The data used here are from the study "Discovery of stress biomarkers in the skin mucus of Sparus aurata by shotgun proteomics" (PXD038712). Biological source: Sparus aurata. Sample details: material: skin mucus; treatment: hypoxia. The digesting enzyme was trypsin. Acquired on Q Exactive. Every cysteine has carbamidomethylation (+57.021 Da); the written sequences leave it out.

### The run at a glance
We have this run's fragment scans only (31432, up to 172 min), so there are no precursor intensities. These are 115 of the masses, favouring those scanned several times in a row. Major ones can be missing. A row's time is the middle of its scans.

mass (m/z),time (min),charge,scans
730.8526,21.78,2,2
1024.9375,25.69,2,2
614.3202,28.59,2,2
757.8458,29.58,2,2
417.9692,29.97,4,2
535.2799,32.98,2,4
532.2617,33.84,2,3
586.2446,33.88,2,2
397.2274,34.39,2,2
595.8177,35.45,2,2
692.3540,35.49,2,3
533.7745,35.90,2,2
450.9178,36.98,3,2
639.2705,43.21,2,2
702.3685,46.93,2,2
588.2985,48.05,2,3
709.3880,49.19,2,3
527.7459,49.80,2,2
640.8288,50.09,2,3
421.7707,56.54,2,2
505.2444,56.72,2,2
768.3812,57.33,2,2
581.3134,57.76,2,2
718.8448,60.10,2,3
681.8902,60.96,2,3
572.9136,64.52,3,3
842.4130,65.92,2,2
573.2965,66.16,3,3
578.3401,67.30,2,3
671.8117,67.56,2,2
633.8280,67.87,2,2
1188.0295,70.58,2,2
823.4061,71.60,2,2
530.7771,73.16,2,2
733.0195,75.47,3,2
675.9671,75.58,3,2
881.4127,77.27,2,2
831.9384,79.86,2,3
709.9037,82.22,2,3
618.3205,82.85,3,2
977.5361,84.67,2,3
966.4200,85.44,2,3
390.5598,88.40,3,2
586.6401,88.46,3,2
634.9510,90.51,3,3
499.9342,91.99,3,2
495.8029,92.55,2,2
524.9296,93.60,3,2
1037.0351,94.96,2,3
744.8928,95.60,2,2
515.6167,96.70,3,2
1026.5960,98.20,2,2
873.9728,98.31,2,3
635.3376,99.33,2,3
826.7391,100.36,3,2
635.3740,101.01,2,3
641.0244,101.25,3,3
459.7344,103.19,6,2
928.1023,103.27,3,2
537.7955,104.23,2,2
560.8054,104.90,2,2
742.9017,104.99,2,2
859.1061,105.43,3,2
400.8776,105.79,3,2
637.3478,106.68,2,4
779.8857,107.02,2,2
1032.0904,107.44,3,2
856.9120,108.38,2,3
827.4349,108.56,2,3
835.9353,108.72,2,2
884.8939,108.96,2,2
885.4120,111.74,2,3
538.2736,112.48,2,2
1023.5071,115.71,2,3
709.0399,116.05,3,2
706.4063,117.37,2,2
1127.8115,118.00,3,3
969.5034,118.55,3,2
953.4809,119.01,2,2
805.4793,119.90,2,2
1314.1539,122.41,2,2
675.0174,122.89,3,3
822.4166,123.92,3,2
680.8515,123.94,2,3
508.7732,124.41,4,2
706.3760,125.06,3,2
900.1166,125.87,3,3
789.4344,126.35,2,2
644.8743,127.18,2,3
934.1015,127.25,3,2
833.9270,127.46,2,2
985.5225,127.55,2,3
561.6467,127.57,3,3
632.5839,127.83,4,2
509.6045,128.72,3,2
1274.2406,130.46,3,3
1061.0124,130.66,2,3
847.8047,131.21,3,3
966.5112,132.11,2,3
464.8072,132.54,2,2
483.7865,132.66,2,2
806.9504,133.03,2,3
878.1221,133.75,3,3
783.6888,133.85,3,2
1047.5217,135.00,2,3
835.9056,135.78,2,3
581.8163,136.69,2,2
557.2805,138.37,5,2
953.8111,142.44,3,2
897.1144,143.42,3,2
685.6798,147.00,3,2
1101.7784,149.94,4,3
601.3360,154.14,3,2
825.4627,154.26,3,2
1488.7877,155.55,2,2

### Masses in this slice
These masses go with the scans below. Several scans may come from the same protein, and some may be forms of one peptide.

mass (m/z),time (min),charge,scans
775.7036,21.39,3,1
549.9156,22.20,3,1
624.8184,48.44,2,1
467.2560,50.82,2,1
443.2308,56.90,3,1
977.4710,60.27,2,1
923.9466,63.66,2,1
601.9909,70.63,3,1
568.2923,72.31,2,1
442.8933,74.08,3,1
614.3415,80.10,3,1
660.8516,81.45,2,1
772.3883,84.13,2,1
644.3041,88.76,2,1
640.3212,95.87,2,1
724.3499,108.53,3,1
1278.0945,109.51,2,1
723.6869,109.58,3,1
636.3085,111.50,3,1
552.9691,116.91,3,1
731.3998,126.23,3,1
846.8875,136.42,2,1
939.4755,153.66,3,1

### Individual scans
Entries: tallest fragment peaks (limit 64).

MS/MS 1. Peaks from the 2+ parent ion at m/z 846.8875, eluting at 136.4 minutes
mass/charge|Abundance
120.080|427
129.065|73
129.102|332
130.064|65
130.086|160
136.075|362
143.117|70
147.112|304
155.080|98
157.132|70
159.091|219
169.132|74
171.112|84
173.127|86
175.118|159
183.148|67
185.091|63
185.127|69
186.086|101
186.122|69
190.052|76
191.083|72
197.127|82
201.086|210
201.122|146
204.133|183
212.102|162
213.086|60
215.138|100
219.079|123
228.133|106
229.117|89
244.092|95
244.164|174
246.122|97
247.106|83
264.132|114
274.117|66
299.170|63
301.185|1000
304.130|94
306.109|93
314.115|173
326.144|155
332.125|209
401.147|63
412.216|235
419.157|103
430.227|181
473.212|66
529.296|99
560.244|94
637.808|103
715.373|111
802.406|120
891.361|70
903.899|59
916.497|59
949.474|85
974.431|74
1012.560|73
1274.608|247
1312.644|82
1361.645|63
Explained peaks:
- y3, 301.185
- Imm-F, 120.080
- y1-H2O, 129.102
- y1, 147.112
- y11, 1274.608
- y4-H2O, 412.216
- Imm-W, 159.091
- b2, 201.086
- b3, 332.125
- y2, 204.133
- y4, 430.227
- b3-H2O, 314.115
- int PN, 212.102
- y1-NH3, 130.086
- int PNN, 326.144
- int VE-CO, 201.122
- int SM, 219.079
- y7, 802.406
- y6, 715.373
- y11 2+, 637.808
- b4, 419.157
- y5, 529.296
- int PG, 155.080
- int SW-CO, 246.122
- a3, 304.130
- int PNNFS, 560.244
- int SMS, 306.109
- int VE, 229.117
- y8, 949.474
- int SM-CO, 191.083
- b8, 891.361
- y2-H2O, 186.122
- int PNNF, 473.212
- int SW, 274.117
- int SP, 185.091
- b4-H2O, 401.147
- y12, 1361.645
Shortlist:
1) (ac)-ASMSPNNFSWVEPGK | near certain, 99%
Protein: Dual specificity protein phosphatase 23 (DUSP23, A0A671WCN5)

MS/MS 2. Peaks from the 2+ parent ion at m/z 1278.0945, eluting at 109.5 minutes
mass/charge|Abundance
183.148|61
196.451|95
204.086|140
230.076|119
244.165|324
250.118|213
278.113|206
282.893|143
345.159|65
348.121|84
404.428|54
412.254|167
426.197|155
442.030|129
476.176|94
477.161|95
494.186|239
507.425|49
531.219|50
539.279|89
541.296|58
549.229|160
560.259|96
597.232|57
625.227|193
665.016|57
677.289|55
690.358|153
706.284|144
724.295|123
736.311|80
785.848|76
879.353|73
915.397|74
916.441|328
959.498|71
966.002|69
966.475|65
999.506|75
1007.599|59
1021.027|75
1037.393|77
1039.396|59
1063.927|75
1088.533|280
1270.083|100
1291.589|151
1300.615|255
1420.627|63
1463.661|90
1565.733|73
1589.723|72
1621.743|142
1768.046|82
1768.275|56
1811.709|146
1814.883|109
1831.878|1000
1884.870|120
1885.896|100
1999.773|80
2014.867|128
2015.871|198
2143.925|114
Explained peaks:
- y16, 1831.878
- y16 2+, 916.441
- y2, 244.165
- y9, 1088.533
- y11, 1300.615
- b4, 494.186
- a2, 250.118
- b2, 278.113
- b17 13C, 2015.871
- b5, 625.227
- y4, 412.254
- b6-H2O, 706.284
- y14, 1621.743
- b17, 2014.867
- b6, 724.295
- b18, 2143.925
- b4-NH3, 477.161
- b4-H2O, 476.176
- int TDM, 348.121
- y8, 959.498
- y5, 541.296
- a5, 597.232
Shortlist:
1) NYTDMVPLGTYPDERFDEPAPK | near certain, 99%
Protein: Uncharacterized protein (LOC115573999, A0A671WVG5)

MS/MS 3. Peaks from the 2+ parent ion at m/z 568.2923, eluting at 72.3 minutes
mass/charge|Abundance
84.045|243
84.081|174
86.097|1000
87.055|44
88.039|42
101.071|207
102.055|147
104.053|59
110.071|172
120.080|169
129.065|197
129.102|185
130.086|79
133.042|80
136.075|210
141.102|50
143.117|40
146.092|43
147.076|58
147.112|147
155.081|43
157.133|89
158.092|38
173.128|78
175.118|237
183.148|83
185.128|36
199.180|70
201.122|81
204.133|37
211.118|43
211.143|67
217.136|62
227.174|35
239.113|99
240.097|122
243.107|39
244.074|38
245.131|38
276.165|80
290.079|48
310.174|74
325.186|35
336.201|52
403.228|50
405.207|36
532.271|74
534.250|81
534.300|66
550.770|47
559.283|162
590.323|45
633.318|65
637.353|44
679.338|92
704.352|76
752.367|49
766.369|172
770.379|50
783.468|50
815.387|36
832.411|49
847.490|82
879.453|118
Explained peaks:
- Imm-L/I, 86.097
- Imm-E-H2O, 84.045
- y1, 175.118
- a1, 101.071
- y6, 766.369
- Imm-F, 120.080
- precursor-H2O 2+, 559.283
- Imm-E, 102.055
- b2-NH3, 240.097
- y7, 879.453
- b2-H2O, 239.113
- y5, 679.338
- y4, 532.271
- y3, 403.228
- Imm-D, 88.039
- y1-NH3, 158.092
Shortlist:
1) QQLSFEIDR | near certain, 99%
Protein: Huntingtin-interacting protein 1-related protein (HIP1R, A0A671UVC0)

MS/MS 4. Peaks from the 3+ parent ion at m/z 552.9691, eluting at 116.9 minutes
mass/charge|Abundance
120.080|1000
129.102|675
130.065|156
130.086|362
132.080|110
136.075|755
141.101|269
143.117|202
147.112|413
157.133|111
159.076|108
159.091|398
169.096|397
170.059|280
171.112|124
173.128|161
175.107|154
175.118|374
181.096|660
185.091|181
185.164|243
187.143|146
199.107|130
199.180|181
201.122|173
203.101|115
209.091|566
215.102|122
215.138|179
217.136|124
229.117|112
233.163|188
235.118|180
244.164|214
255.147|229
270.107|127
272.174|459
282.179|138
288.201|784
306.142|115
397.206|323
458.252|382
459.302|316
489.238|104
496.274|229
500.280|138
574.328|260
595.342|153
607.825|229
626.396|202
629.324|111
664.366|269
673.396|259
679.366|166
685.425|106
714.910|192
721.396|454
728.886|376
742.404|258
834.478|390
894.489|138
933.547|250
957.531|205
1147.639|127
Explained peaks:
- y2, 288.201
- a2, 272.174
- Imm-W, 159.091
- b8 2+, 458.252
- y1, 175.118
- y6, 742.404
- y8, 957.531
- y12 2+, 679.366
- y4, 500.280
- y5, 629.324
Shortlist:
1) WIASEISKLEPDLR | near certain, 99%
Protein: Prostamide/prostaglandin F synthase (prxl2b, A0A671W319)
Probable second peptide in the scan: EPPALDVVIFDGVRK [z=3] - y1 147.112, y4 459.302, y5 574.328, y6 721.396, y7 834.478, y8 933.547, y10 1147.639

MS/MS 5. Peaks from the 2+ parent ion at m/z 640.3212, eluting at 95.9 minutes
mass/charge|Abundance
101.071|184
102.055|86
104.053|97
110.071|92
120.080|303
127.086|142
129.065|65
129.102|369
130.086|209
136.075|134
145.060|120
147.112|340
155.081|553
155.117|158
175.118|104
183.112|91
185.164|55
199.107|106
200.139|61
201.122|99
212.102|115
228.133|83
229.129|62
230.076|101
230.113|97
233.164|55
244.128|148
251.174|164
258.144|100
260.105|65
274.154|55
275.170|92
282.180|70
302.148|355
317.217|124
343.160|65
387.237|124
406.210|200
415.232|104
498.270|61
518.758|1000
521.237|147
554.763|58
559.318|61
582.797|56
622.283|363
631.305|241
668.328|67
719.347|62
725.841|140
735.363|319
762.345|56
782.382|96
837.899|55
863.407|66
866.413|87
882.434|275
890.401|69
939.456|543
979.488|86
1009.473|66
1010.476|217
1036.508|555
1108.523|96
Explained peaks:
- y9 2+, 518.758
- y9, 1036.508
- int PG, 155.081
- y8, 939.456
- y1-H2O, 129.102
- y5, 622.283
- int PGF, 302.148
- y1, 147.112
- y6, 735.363
- Imm-F, 120.080
- y7, 882.434
- int PGFLTD, 631.305
- y1-NH3, 130.086
- y3, 406.210
- Imm-Q, 101.071
- b3, 244.128
- y4, 521.237
- int PG-CO, 127.086
- b2, 145.060
- int PGFL, 415.232
- y2-NH3, 258.144
- Imm-M, 104.053
- y2, 275.170
- int MQ, 260.105
Shortlist:
1) SGVPGFLTDMQK | near certain, 99%
Protein: Phosphatidylcholine transfer protein (PCTP, A0A671X597)

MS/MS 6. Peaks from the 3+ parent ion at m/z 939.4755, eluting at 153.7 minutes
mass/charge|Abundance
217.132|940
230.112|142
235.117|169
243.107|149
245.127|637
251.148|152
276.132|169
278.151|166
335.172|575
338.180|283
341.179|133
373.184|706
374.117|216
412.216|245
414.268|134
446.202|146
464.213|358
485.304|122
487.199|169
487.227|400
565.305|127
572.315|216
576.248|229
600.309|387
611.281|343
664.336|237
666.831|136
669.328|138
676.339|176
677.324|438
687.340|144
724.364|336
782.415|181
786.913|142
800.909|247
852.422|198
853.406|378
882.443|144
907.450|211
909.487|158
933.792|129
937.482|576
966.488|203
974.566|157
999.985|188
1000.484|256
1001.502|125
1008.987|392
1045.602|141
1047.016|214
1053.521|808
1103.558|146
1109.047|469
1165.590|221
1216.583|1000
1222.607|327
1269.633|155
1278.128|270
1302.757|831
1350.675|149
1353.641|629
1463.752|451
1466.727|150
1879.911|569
Explained peaks:
- y10, 1216.583
- a2, 217.132
- y9, 1053.521
- b3, 373.184
- b2, 245.127
- y11, 1353.641
- b8, 937.482
- y3, 335.172
- y17, 1879.911
- y20 2+, 1109.047
- b14, 1463.752
- y11 2+, 677.324
- b4, 487.227
- y18 2+, 1008.987
- b5, 600.309
- y7, 853.406
- y4, 464.213
- y5, 611.281
- y6, 724.364
- y22 2+, 1222.607
- int SLH, 338.180
- y23-NH3 2+, 1278.128
- y18-NH3 2+, 1000.484
- b15 2+, 800.909
- y21 2+, 1165.590
- a5, 572.315
- b19 2+, 1047.016
- y8, 966.488
- y18-H2O 2+, 999.985
- b7-H2O, 782.415
- int FQ, 276.132
- int HP, 235.117
- y2, 278.151
- a8, 909.487
- int LH, 251.148
- y12, 1466.727
- b13, 1350.675
- int QN, 243.107
- b20 2+, 1103.558
- y4-H2O, 446.202
- b16 2+, 882.443
- b6, 687.340
- b6-H2O, 669.328
- b13-H2O 2+, 666.831
- precursor-NH3 3+, 933.792
Shortlist:
1) PFQNLSLHPASSALHYSIELFEGMK | very likely, 90%
Protein: Branched-chain-amino-acid aminotransferase (BCAT2, A0A671XCP9)

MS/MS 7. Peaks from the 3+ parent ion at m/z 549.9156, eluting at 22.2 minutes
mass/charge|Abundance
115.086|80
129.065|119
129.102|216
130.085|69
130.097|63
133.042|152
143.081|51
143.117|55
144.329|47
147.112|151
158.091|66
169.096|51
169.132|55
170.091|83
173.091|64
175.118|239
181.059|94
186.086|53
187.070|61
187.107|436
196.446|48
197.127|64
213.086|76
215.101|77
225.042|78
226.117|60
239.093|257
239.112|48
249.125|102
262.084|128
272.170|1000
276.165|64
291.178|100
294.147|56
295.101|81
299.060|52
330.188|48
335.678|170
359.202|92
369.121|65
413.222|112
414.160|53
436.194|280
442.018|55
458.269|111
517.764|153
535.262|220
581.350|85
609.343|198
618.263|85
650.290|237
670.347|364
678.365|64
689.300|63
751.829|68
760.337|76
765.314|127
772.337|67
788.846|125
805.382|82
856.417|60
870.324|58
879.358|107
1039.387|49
Explained peaks:
- y3, 436.194
- y1, 175.118
- y5, 650.290
- y4, 535.262
- b6, 609.343
- Imm-C(cam), 133.042
- y6, 765.314
- y13 2+, 788.846
- b2, 129.065
- b4, 413.222
- y7, 879.358
- a6, 581.350
- y10 2+, 618.263
- y12 2+, 760.337
- y12-NH3 2+, 751.829
- y1-NH3, 158.091
- y2, 276.165
- y8, 1039.387
- b3-H2O, 239.112
Shortlist:
1) AGQRPVCNDDVCTR | near certain, 99%
Protein: Prostamide/prostaglandin F synthase (prxl2b, A0A671W319)

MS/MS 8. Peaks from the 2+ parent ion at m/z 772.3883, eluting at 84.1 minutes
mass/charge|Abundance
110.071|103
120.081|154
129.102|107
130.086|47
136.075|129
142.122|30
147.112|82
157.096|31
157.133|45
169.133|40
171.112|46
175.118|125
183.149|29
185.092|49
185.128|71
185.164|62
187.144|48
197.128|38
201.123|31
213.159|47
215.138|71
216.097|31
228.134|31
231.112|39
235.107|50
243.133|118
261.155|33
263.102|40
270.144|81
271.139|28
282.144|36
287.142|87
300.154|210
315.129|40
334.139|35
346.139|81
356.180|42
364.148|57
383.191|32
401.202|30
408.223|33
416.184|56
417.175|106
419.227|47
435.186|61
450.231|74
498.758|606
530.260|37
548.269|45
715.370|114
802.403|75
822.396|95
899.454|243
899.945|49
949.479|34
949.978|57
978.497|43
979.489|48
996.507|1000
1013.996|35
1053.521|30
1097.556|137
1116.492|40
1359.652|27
Explained peaks:
- y9, 996.507
- y9 2+, 498.758
- y8, 899.454
- b3, 300.154
- Imm-F, 120.081
- y10, 1097.556
- y1, 175.118
- y6, 715.370
- int DFT-H2O, 346.139
- y7, 802.403
- y8 2+, 450.231
- b2, 185.128
- int ADFT, 435.186
- int DFT, 364.148
- int DF-CO, 235.107
- int PS, 185.092
- y9-NH3, 979.489
- b5, 548.269
- a2, 157.133
- y9-H2O, 978.497
- int DF, 263.102
- b5-H2O, 530.260
- b3-H2O, 282.144
- int ADF, 334.139
- int TPPS, 383.191
- int PS-CO, 157.096
- int SQ, 216.097
- y12, 1359.652
Shortlist:
1) IADFTPPSPSQIDR | near certain, 99%
Protein: Dual specificity protein phosphatase 23 (DUSP23, A0A671WCN5)

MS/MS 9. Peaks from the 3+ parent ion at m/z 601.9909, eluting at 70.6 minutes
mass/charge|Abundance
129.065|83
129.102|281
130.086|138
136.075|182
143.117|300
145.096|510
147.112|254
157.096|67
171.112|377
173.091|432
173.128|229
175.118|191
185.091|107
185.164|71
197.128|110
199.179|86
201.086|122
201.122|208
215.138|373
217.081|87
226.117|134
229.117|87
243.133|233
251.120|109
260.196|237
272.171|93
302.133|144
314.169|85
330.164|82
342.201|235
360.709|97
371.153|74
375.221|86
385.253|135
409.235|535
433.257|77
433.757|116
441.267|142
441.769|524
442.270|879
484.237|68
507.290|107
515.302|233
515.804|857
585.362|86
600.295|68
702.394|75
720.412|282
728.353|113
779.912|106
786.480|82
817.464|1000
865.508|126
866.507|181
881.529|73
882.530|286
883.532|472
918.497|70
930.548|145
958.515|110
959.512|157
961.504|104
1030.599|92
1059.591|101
Explained peaks:
- y7, 817.464
- y7 2+, 409.235
- a2, 145.096
- b2, 173.091
- y6, 720.412
- y1, 175.118
- y8, 930.548
- int TAE, 302.133
- y3, 385.253
- y9, 1059.591
- y6 2+, 360.709
- int AEL, 314.169
- int TDL, 330.164
- y6-H2O, 702.394
- b4-H2O, 371.153
- b5-H2O, 484.237
Shortlist:
1) TATDLATAELPPTHPIR | very likely, 90%
Protein: 14-3-3 protein epsilon (YWHAE, A0A671U3Q7)

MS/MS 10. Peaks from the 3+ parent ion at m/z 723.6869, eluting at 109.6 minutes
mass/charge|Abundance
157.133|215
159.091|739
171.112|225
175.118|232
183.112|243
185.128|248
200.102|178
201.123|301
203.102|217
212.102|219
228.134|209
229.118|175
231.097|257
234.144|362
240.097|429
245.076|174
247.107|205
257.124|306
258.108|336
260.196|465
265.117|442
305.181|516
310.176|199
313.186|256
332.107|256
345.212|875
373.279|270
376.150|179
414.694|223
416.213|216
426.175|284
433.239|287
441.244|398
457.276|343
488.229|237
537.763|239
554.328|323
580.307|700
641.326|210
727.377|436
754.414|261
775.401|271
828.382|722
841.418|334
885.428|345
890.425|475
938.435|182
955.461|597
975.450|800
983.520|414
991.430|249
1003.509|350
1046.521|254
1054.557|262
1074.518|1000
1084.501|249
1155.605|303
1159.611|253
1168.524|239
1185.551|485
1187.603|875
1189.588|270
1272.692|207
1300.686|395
Explained peaks:
- y5, 580.307
- y8, 955.461
- y3, 305.181
- y10, 1185.551
- y6, 727.377
- b4, 441.244
- y2, 234.144
- b8, 885.428
- y7, 841.418
- b5, 554.328
- y4, 433.239
- int SDE, 332.107
- b3, 313.186
- y9, 1084.501
- b2, 185.128
- y10-NH3, 1168.524
- y4-NH3, 416.213
- a2, 157.133
- y8-NH3, 938.435
Shortlist:
1) LAQQISDEVTENNFFQASK | near certain, 99%
Protein: ubiquitinyl hydrolase 1 (USP9X, A0A671XWB2)
Probable second peptide in the scan: EYTATQLMSLYK [z=2] - y2 310.176, y5 641.326, y6 754.414, y8 983.520, y9 1054.557, y10 1155.605

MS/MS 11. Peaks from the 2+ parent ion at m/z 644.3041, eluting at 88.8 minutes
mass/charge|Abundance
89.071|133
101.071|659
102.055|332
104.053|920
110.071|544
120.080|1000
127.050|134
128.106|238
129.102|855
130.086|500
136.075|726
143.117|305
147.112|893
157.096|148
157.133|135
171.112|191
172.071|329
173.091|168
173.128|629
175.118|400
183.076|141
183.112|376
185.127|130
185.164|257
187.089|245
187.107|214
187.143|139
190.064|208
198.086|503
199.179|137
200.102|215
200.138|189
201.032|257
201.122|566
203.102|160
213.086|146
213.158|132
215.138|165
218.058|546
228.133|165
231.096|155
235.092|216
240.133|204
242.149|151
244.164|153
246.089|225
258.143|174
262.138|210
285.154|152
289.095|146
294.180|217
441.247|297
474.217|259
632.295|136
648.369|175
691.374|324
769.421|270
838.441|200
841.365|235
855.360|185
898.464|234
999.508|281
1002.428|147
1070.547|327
Explained peaks:
- Imm-F, 120.080
- y1, 147.112
- y1-H2O, 129.102
- Imm-Q, 101.071
- b2, 218.058
- y1-NH3, 130.086
- Imm-E, 102.055
- y9, 1070.547
- y3, 441.247
- y8, 999.508
- y6, 769.421
- y7, 898.464
- y2, 294.180
- a2, 190.064
- b3, 289.095
Shortlist:
1) GCATESLQFFK | near certain, 99%
Protein: Huntingtin-interacting protein 1-related protein (HIP1R, A0A671UVC0)

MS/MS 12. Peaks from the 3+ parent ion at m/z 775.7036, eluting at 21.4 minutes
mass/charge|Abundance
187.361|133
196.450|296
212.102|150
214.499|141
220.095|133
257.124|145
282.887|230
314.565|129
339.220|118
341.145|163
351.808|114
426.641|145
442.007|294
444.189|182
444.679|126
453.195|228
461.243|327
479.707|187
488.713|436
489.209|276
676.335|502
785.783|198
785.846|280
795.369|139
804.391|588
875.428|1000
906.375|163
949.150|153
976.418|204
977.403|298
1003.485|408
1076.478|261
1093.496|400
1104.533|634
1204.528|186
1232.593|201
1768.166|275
Explained peaks:
- y8, 875.428
- y10, 1104.533
- y7, 804.391
- y6, 676.335
- b9-H2O 2+, 488.713
- y9, 1003.485
- b10, 1093.496
- y4, 461.243
- b9-NH3, 977.403
- b9-NH3 2+, 489.209
- b10-NH3, 1076.478
- b8-H2O 2+, 453.195
- b9-H2O, 976.418
- y11, 1232.593
- b11-NH3, 1204.528
- b2, 257.124
Shortlist:
1) QQQHGEQSAVQTQAQSQGQTR | very likely, 90%
Protein: Protein kinase C binding protein 1, like (ZMYND8, A0A671VNG7)

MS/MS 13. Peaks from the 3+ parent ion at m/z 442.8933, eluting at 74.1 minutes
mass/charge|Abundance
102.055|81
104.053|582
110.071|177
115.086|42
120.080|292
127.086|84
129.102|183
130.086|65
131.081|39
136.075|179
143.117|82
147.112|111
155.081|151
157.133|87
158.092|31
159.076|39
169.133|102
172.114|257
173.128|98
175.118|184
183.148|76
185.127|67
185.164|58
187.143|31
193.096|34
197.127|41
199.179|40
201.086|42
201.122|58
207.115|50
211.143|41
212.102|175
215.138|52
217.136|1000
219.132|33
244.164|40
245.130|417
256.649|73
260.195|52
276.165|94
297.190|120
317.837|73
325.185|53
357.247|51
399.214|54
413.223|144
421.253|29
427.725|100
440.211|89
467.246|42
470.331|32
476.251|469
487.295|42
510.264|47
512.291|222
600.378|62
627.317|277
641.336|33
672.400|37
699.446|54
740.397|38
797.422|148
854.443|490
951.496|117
Explained peaks:
- a2, 217.136
- Imm-M, 104.053
- y8, 854.443
- y9 2+, 476.251
- b2, 245.130
- y5, 627.317
- y4, 512.291
- y1, 175.118
- Imm-H, 110.071
- int PGG, 212.102
- int PG, 155.081
- y7, 797.422
- y3, 413.223
- y9, 951.496
- y8 2+, 427.725
- y2, 276.165
- int PGGID, 440.211
- int PG-CO, 127.086
- y4 2+, 256.649
- y9 3+, 317.837
- y7 2+, 399.214
- int PGGI, 325.185
- y3 2+, 207.115
- y9-H2O 2+, 467.246
- y6, 740.397
- y1-NH3, 158.092
Shortlist:
1) MLMPGGIDVHTR | near certain, 99%
Protein: Dihydropyrimidinase like 2b (DPYSL2, A0A671Z2J7)

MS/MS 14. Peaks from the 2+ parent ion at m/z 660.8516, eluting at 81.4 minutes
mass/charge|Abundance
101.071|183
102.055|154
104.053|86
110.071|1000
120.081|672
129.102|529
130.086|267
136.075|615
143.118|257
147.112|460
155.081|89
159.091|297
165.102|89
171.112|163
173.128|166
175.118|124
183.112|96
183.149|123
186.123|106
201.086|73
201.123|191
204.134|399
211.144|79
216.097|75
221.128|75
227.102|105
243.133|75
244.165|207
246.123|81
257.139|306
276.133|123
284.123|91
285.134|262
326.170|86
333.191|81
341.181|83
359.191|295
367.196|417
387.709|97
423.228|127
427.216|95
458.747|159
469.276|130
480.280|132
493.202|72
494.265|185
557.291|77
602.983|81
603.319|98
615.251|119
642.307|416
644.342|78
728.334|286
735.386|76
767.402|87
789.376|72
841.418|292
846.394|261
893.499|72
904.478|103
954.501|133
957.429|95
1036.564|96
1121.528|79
Explained peaks:
- Imm-H, 110.071
- Imm-F, 120.081
- Imm-Y, 136.075
- y1-H2O, 129.102
- y1, 147.112
- y3, 367.196
- y2, 204.134
- a2, 257.139
- b7, 841.418
- b6, 728.334
- y1-NH3, 130.086
- b2, 285.134
- Imm-Q, 101.071
- b8, 954.501
- y4, 480.280
- b5, 615.251
- y2-H2O, 186.123
- y9, 1036.564
- int SQ, 216.097
Shortlist:
1) HFDSQLLIYGK | near certain, 99%
Protein: SAC1 like phosphatidylinositide phosphatase a (SACM1L, A0A671VH13)

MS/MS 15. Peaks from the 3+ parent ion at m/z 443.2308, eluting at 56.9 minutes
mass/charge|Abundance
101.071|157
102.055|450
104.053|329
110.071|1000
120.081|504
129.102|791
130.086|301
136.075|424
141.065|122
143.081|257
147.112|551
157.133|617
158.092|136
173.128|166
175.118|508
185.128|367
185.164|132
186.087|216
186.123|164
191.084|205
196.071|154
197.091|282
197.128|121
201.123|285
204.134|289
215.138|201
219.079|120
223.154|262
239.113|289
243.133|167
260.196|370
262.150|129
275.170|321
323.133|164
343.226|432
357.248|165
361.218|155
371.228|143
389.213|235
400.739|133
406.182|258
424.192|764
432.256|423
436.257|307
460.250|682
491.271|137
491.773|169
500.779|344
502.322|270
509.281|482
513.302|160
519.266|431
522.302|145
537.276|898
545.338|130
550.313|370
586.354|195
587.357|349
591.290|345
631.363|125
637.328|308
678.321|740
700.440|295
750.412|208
Explained peaks:
- Imm-H, 110.071
- b6, 537.276
- y1-H2O, 129.102
- b5, 424.192
- y7, 678.321
- y5, 460.250
- y1, 147.112
- a6, 509.281
- b6-H2O, 519.266
- y6, 591.290
- Imm-M, 104.053
- y3, 275.170
- y1-NH3, 130.086
- y2, 204.134
- b2, 239.113
- b5-H2O, 406.182
- y4, 389.213
- int GAG, 186.087
- y2-H2O, 186.123
- int GILS, 371.228
Shortlist:
1) HTGAGILSMANAGK | near certain, 99%
Protein: Peptidyl-prolyl cis-trans isomerase (LOC115592637, A0A671YJV0)

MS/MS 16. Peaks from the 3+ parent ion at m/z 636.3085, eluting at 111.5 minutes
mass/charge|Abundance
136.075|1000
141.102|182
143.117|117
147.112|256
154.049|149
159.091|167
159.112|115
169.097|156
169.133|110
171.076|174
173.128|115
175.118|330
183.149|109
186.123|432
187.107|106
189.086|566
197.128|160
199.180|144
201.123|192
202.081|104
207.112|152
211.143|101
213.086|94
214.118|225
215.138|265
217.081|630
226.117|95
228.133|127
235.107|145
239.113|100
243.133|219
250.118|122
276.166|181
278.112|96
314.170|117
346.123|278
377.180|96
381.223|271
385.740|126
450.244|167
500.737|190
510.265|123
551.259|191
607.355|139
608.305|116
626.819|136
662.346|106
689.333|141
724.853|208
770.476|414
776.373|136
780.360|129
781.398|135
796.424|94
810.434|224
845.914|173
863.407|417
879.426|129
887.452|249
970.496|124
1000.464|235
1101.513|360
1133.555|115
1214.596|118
Explained peaks:
- Imm-Y, 136.075
- b2, 217.081
- a2, 189.086
- y7, 863.407
- y9, 1101.513
- y1, 175.118
- b3, 346.123
- int IT, 215.138
- y8, 1000.464
- int EL, 243.133
- y12 2+, 724.853
- int SL, 201.123
- y9 2+, 551.259
- y8 2+, 500.737
- y2, 276.166
- y14 2+, 845.914
- int IT-H2O, 197.128
- int AY-CO, 207.112
- int AY, 235.107
- y11 2+, 689.333
- y6, 776.373
- y13 2+, 781.398
- y10, 1214.596
- int ELA, 314.170
- int SL-CO, 173.128
- int TH, 239.113
Shortlist:
1) SEELAYITHSLEEETR | near certain, 99%
Protein: Desmoplakin b (LOC115591463, A0A671W820)

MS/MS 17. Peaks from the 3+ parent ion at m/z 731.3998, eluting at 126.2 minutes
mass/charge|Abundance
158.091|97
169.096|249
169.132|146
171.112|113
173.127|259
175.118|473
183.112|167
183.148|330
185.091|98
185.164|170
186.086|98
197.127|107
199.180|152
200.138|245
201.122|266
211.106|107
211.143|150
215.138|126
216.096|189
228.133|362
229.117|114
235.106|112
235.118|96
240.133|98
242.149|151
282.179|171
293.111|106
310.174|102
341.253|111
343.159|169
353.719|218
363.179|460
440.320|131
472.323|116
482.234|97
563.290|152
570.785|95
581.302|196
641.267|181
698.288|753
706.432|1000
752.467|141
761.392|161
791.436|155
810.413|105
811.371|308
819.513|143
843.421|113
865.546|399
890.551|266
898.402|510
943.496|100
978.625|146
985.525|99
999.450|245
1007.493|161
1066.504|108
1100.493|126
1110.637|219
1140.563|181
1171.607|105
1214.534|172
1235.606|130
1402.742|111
Explained peaks:
- y6, 698.288
- y8, 898.402
- y1, 175.118
- y3, 363.179
- b9, 865.546
- y7, 811.371
- y9, 999.450
- y5, 641.267
- y11, 1214.534
- b2-NH3, 211.143
- b10, 978.625
- b8, 752.467
- b4, 440.320
- y10, 1100.493
- b3, 341.253
- y1-NH3, 158.091
Shortlist:
1) KVIVGPTGILNTTSLGYDGMR | near certain, 99%
Protein: Uncharacterized protein (LOC115573999, A0A671WVG5)

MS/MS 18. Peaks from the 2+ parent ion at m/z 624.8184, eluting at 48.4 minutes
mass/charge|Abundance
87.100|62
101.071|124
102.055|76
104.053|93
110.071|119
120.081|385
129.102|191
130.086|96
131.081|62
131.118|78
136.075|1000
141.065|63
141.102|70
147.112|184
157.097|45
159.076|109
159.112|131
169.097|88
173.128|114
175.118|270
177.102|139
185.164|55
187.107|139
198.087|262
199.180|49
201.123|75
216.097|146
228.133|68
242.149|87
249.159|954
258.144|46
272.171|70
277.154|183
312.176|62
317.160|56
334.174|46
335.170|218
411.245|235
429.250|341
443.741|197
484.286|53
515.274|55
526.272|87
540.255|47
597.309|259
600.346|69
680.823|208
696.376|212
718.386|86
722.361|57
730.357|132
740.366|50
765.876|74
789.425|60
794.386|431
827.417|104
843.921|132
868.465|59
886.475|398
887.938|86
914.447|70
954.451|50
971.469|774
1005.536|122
Explained peaks:
- y8, 886.475
- Imm-F, 120.081
- b3-H2O, 198.087
- y8 2+, 443.741
- y1-H2O, 129.102
- y1, 147.112
- b3, 216.097
- Imm-H, 110.071
- b2, 159.076
- y1-NH3, 130.086
- y6, 718.386
- b2-H2O, 141.065
- a2, 131.081
- y7, 789.425
- y8-H2O, 868.465
- y4, 484.286
- int PASFH, 540.255
Shortlist:
1) ASGFPASFHTVK | very likely, 90%
Protein: Uncharacterized protein (LOC115573999, A0A671WVG5)

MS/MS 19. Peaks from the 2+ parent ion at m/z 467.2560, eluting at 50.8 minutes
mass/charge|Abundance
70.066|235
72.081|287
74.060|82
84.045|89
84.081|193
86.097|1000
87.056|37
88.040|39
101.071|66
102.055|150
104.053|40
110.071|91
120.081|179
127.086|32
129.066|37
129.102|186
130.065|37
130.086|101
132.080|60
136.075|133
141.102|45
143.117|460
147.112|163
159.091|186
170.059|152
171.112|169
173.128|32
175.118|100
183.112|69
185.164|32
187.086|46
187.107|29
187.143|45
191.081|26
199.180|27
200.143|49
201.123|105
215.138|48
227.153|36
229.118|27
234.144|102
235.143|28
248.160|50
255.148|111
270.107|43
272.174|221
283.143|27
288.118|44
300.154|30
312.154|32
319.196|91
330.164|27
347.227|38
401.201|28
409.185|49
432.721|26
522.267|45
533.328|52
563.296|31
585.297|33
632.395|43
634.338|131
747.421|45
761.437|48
Explained peaks:
- Imm-L/I, 86.097
- a2, 272.174
- Imm-K-NH3, 84.081
- y1-H2O, 129.102
- Imm-W, 159.091
- y1, 147.112
- Imm-E, 102.055
- y6, 634.338
- y2, 234.144
- y1-NH3, 130.086
- Imm-E-H2O, 84.045
- y7, 747.421
- int ASE, 288.118
- int ASE-H2O, 270.107
- y3, 347.227
- int SEI-H2O, 312.154
- y5, 563.296
- int IASE, 401.201
- int SEI, 330.164
Shortlist:
1) WIASEISK | near certain, 99%
Protein: Prostamide/prostaglandin F synthase (prxl2b, A0A671W319)

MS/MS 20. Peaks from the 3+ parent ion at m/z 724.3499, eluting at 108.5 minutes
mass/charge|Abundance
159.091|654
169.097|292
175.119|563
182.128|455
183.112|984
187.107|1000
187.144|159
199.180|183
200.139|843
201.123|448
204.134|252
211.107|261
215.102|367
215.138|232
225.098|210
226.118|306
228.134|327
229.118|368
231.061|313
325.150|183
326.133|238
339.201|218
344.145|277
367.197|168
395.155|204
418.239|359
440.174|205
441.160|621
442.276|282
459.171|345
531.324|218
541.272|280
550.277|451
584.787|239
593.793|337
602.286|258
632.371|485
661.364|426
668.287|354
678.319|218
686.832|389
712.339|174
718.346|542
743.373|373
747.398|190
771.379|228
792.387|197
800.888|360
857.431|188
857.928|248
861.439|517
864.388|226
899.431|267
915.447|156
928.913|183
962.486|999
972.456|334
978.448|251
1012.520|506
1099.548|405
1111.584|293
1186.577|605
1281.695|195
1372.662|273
Explained peaks:
- int SV, 187.107
- y9, 962.486
- a2, 200.139
- Imm-W, 159.091
- b4-NH3, 441.160
- y11, 1186.577
- y1, 175.119
- precursor-H2O 3+, 718.346
- y8, 861.439
- y6, 632.371
- y10 2+, 550.277
- int DL-CO, 201.123
- y10, 1099.548
- y12 2+, 686.832
- y13 2+, 743.373
- int DL, 229.118
- int VD, 215.102
- y14 2+, 800.888
- y4, 418.239
- b6-H2O, 668.287
- int DDLD, 459.171
- y11 2+, 593.793
- y17 2+, 972.456
- b2, 228.134
- int DD, 231.061
- int SV-H2O, 169.097
- y10-H2O 2+, 541.272
- int DDL, 344.145
- y12, 1372.662
- b2-NH3, 211.107
- y15 2+ 13C, 857.928
- y11-H2O 2+, 584.787
- b3-NH3, 326.133
- int TI, 215.138
- y5, 531.324
- y12-NH3 2+, 678.319
- int SH, 225.098
- b4-H2O, 440.174
- y7, 747.398
- y15 2+, 857.431
- b3-H2O, 325.150
- int TI-CO, 187.144
Shortlist:
1) QVDDLDIWSHTNDTIGSVR | near certain, 99%
Protein: ubiquitinyl hydrolase 1 (USP9X, A0A671XWB2)

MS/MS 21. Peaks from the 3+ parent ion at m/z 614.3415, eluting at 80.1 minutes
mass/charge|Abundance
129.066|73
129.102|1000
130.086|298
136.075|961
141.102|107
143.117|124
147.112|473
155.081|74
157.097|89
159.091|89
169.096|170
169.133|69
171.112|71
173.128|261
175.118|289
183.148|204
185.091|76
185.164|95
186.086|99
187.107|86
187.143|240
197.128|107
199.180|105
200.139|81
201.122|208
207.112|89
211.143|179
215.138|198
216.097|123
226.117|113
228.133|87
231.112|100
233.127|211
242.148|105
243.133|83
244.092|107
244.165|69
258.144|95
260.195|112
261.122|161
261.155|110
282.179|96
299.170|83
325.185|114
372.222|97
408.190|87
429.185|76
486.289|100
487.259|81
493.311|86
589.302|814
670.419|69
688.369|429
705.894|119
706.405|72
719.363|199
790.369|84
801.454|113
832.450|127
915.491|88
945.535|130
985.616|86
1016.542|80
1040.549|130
Explained peaks:
- y5, 589.302
- y6, 688.369
- y1, 175.118
- b9, 1040.549
- y7, 801.454
- y8, 915.491
- y9, 1016.542
Shortlist:
1) KMPINIQTNLVGQTQR | very likely, 90%
Protein: ubiquitinyl hydrolase 1 (USP9X, A0A671XWB2)

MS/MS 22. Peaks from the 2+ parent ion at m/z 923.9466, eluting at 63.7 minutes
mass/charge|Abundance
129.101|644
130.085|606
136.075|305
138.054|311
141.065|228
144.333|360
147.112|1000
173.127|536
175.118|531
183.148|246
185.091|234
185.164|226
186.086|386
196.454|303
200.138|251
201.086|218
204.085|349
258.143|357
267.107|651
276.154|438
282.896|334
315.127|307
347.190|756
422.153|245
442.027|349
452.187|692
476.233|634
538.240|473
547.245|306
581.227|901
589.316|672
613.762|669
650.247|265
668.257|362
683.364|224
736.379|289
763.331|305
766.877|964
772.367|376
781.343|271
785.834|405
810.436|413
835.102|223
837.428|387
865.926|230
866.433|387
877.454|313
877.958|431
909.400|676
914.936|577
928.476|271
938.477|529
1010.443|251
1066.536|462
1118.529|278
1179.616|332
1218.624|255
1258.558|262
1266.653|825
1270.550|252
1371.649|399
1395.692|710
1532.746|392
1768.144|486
Explained peaks:
- y1, 147.112
- y13 2+, 766.877
- b5, 581.227
- y11, 1266.653
- y3, 347.190
- y12, 1395.692
- b4, 452.187
- b8, 909.400
- y5, 589.316
- int EH, 267.107
- y1-H2O, 129.101
- y4, 476.233
- y1-NH3, 130.085
- precursor-H2O 2+, 914.936
- y8, 938.477
- y9, 1066.536
- y2, 276.154
- b12, 1371.649
- y13, 1532.746
- y7, 837.428
- b2, 186.086
- b6, 668.257
- y2-H2O, 258.143
- y10, 1179.616
- b3, 315.127
- b10-H2O 2+, 547.245
- b7-H2O, 763.331
- y6, 736.379
- b7, 781.343
- b6-H2O, 650.247
- b11, 1258.558
- b9, 1010.443
- int AE, 201.086
Shortlist:
1) NAEHESLQTTFIEAEK | near certain, 99%
Protein: Huntingtin-interacting protein 1-related protein (HIP1R, A0A671UVC0)

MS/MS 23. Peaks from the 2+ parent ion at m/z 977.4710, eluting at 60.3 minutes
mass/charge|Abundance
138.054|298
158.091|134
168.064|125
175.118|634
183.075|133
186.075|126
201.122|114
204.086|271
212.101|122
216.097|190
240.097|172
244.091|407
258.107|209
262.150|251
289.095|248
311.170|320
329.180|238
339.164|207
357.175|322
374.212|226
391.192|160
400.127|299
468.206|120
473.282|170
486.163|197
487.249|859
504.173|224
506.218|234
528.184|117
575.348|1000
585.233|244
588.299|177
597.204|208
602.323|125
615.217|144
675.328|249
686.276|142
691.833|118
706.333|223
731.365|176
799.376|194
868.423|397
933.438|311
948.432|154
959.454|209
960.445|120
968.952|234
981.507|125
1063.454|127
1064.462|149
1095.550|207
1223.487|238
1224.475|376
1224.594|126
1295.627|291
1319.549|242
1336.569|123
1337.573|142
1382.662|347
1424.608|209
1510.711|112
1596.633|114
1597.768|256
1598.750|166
Explained peaks:
- y1, 175.118
- b2, 244.091
- y7, 868.423
- y12, 1382.662
- b3, 357.175
- y11, 1295.627
- a3, 329.180
- precursor-NH3 2+, 968.952
- y3, 374.212
- b3-H2O, 339.164
- y9, 1095.550
- y14 2+, 799.376
- a2, 216.097
- y6, 731.365
- y4, 473.282
- y1-NH3, 158.091
- y10, 1224.594
- y5, 602.323
- y8, 981.507
- y12 2+, 691.833
- y13, 1510.711
Shortlist:
1) NELSQSAENLHEEVAQR | near certain, 99%
Protein: Ribosome binding protein 1a (RRBP1, A0A671YV38)

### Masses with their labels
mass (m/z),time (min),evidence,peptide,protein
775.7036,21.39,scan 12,QQQHGEQSAVQTQAQSQGQTR,ZMYND8
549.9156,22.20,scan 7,AGQRPVCNDDVCTR,prxl2b
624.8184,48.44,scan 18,ASGFPASFHTVK,Uncharacterized protein (A0A671WVG5)
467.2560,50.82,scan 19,WIASEISK,prxl2b
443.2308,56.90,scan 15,HTGAGILSMANAGK,Peptidyl-prolyl cis-trans isomerase (A0A671YJV0)
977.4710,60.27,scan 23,NELSQSAENLHEEVAQR,RRBP1
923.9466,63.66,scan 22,NAEHESLQTTFIEAEK,HIP1R
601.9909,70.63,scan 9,TATDLATAELPPTHPIR,YWHAE
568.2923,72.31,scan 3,QQLSFEIDR,HIP1R
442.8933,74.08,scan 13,MLMPGGIDVHTR,DPYSL2
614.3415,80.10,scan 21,KMPINIQTNLVGQTQR,USP9X
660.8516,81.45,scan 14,HFDSQLLIYGK,SACM1L
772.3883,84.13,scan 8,IADFTPPSPSQIDR,DUSP23
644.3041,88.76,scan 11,GCATESLQFFK,HIP1R
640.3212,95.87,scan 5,SGVPGFLTDMQK,PCTP
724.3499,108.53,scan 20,QVDDLDIWSHTNDTIGSVR,USP9X
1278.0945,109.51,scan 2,NYTDMVPLGTYPDERFDEPAPK,Uncharacterized protein (A0A671WVG5)
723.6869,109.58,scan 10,LAQQISDEVTENNFFQASK,USP9X
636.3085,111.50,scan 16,SEELAYITHSLEEETR,Desmoplakin b (A0A671W820)
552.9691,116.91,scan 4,WIASEISKLEPDLR,prxl2b
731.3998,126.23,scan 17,KVIVGPTGILNTTSLGYDGMR,Uncharacterized protein (A0A671WVG5)
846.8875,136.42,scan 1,(ac)-ASMSPNNFSWVEPGK,DUSP23
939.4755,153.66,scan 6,PFQNLSLHPASSALHYSIELFEGMK,BCAT2

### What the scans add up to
- Scans 1 and 8: 2 peptides of Dual specificity protein phosphatase 23 (DUSP23, A0A671WCN5). These scans cover residues 2-16 and 64-77 of its 162 residues.
- Scans 2, 17 and 18: 3 peptides of Uncharacterized protein (LOC115573999, A0A671WVG5). These scans cover residues 439-459, 545-556 and 632-653 of its 695 residues.
- Scans 3, 11 and 22: 3 peptides of Huntingtin-interacting protein 1-related protein (HIP1R, A0A671UVC0). These scans cover residues 425-440, 492-500 and 738-748 of its 1069 residues.
- Scans 4, 7 and 19: 3 peptides of Prostamide/prostaglandin F synthase (prxl2b, A0A671W319). These scans cover residues 48-61 and 187-200 of its 200 residues.
- Scans 10, 20 and 21: 3 peptides of ubiquitinyl hydrolase 1 (USP9X, A0A671XWB2). These scans cover residues 593-608, 915-933 and 1238-1256 of its 2616 residues.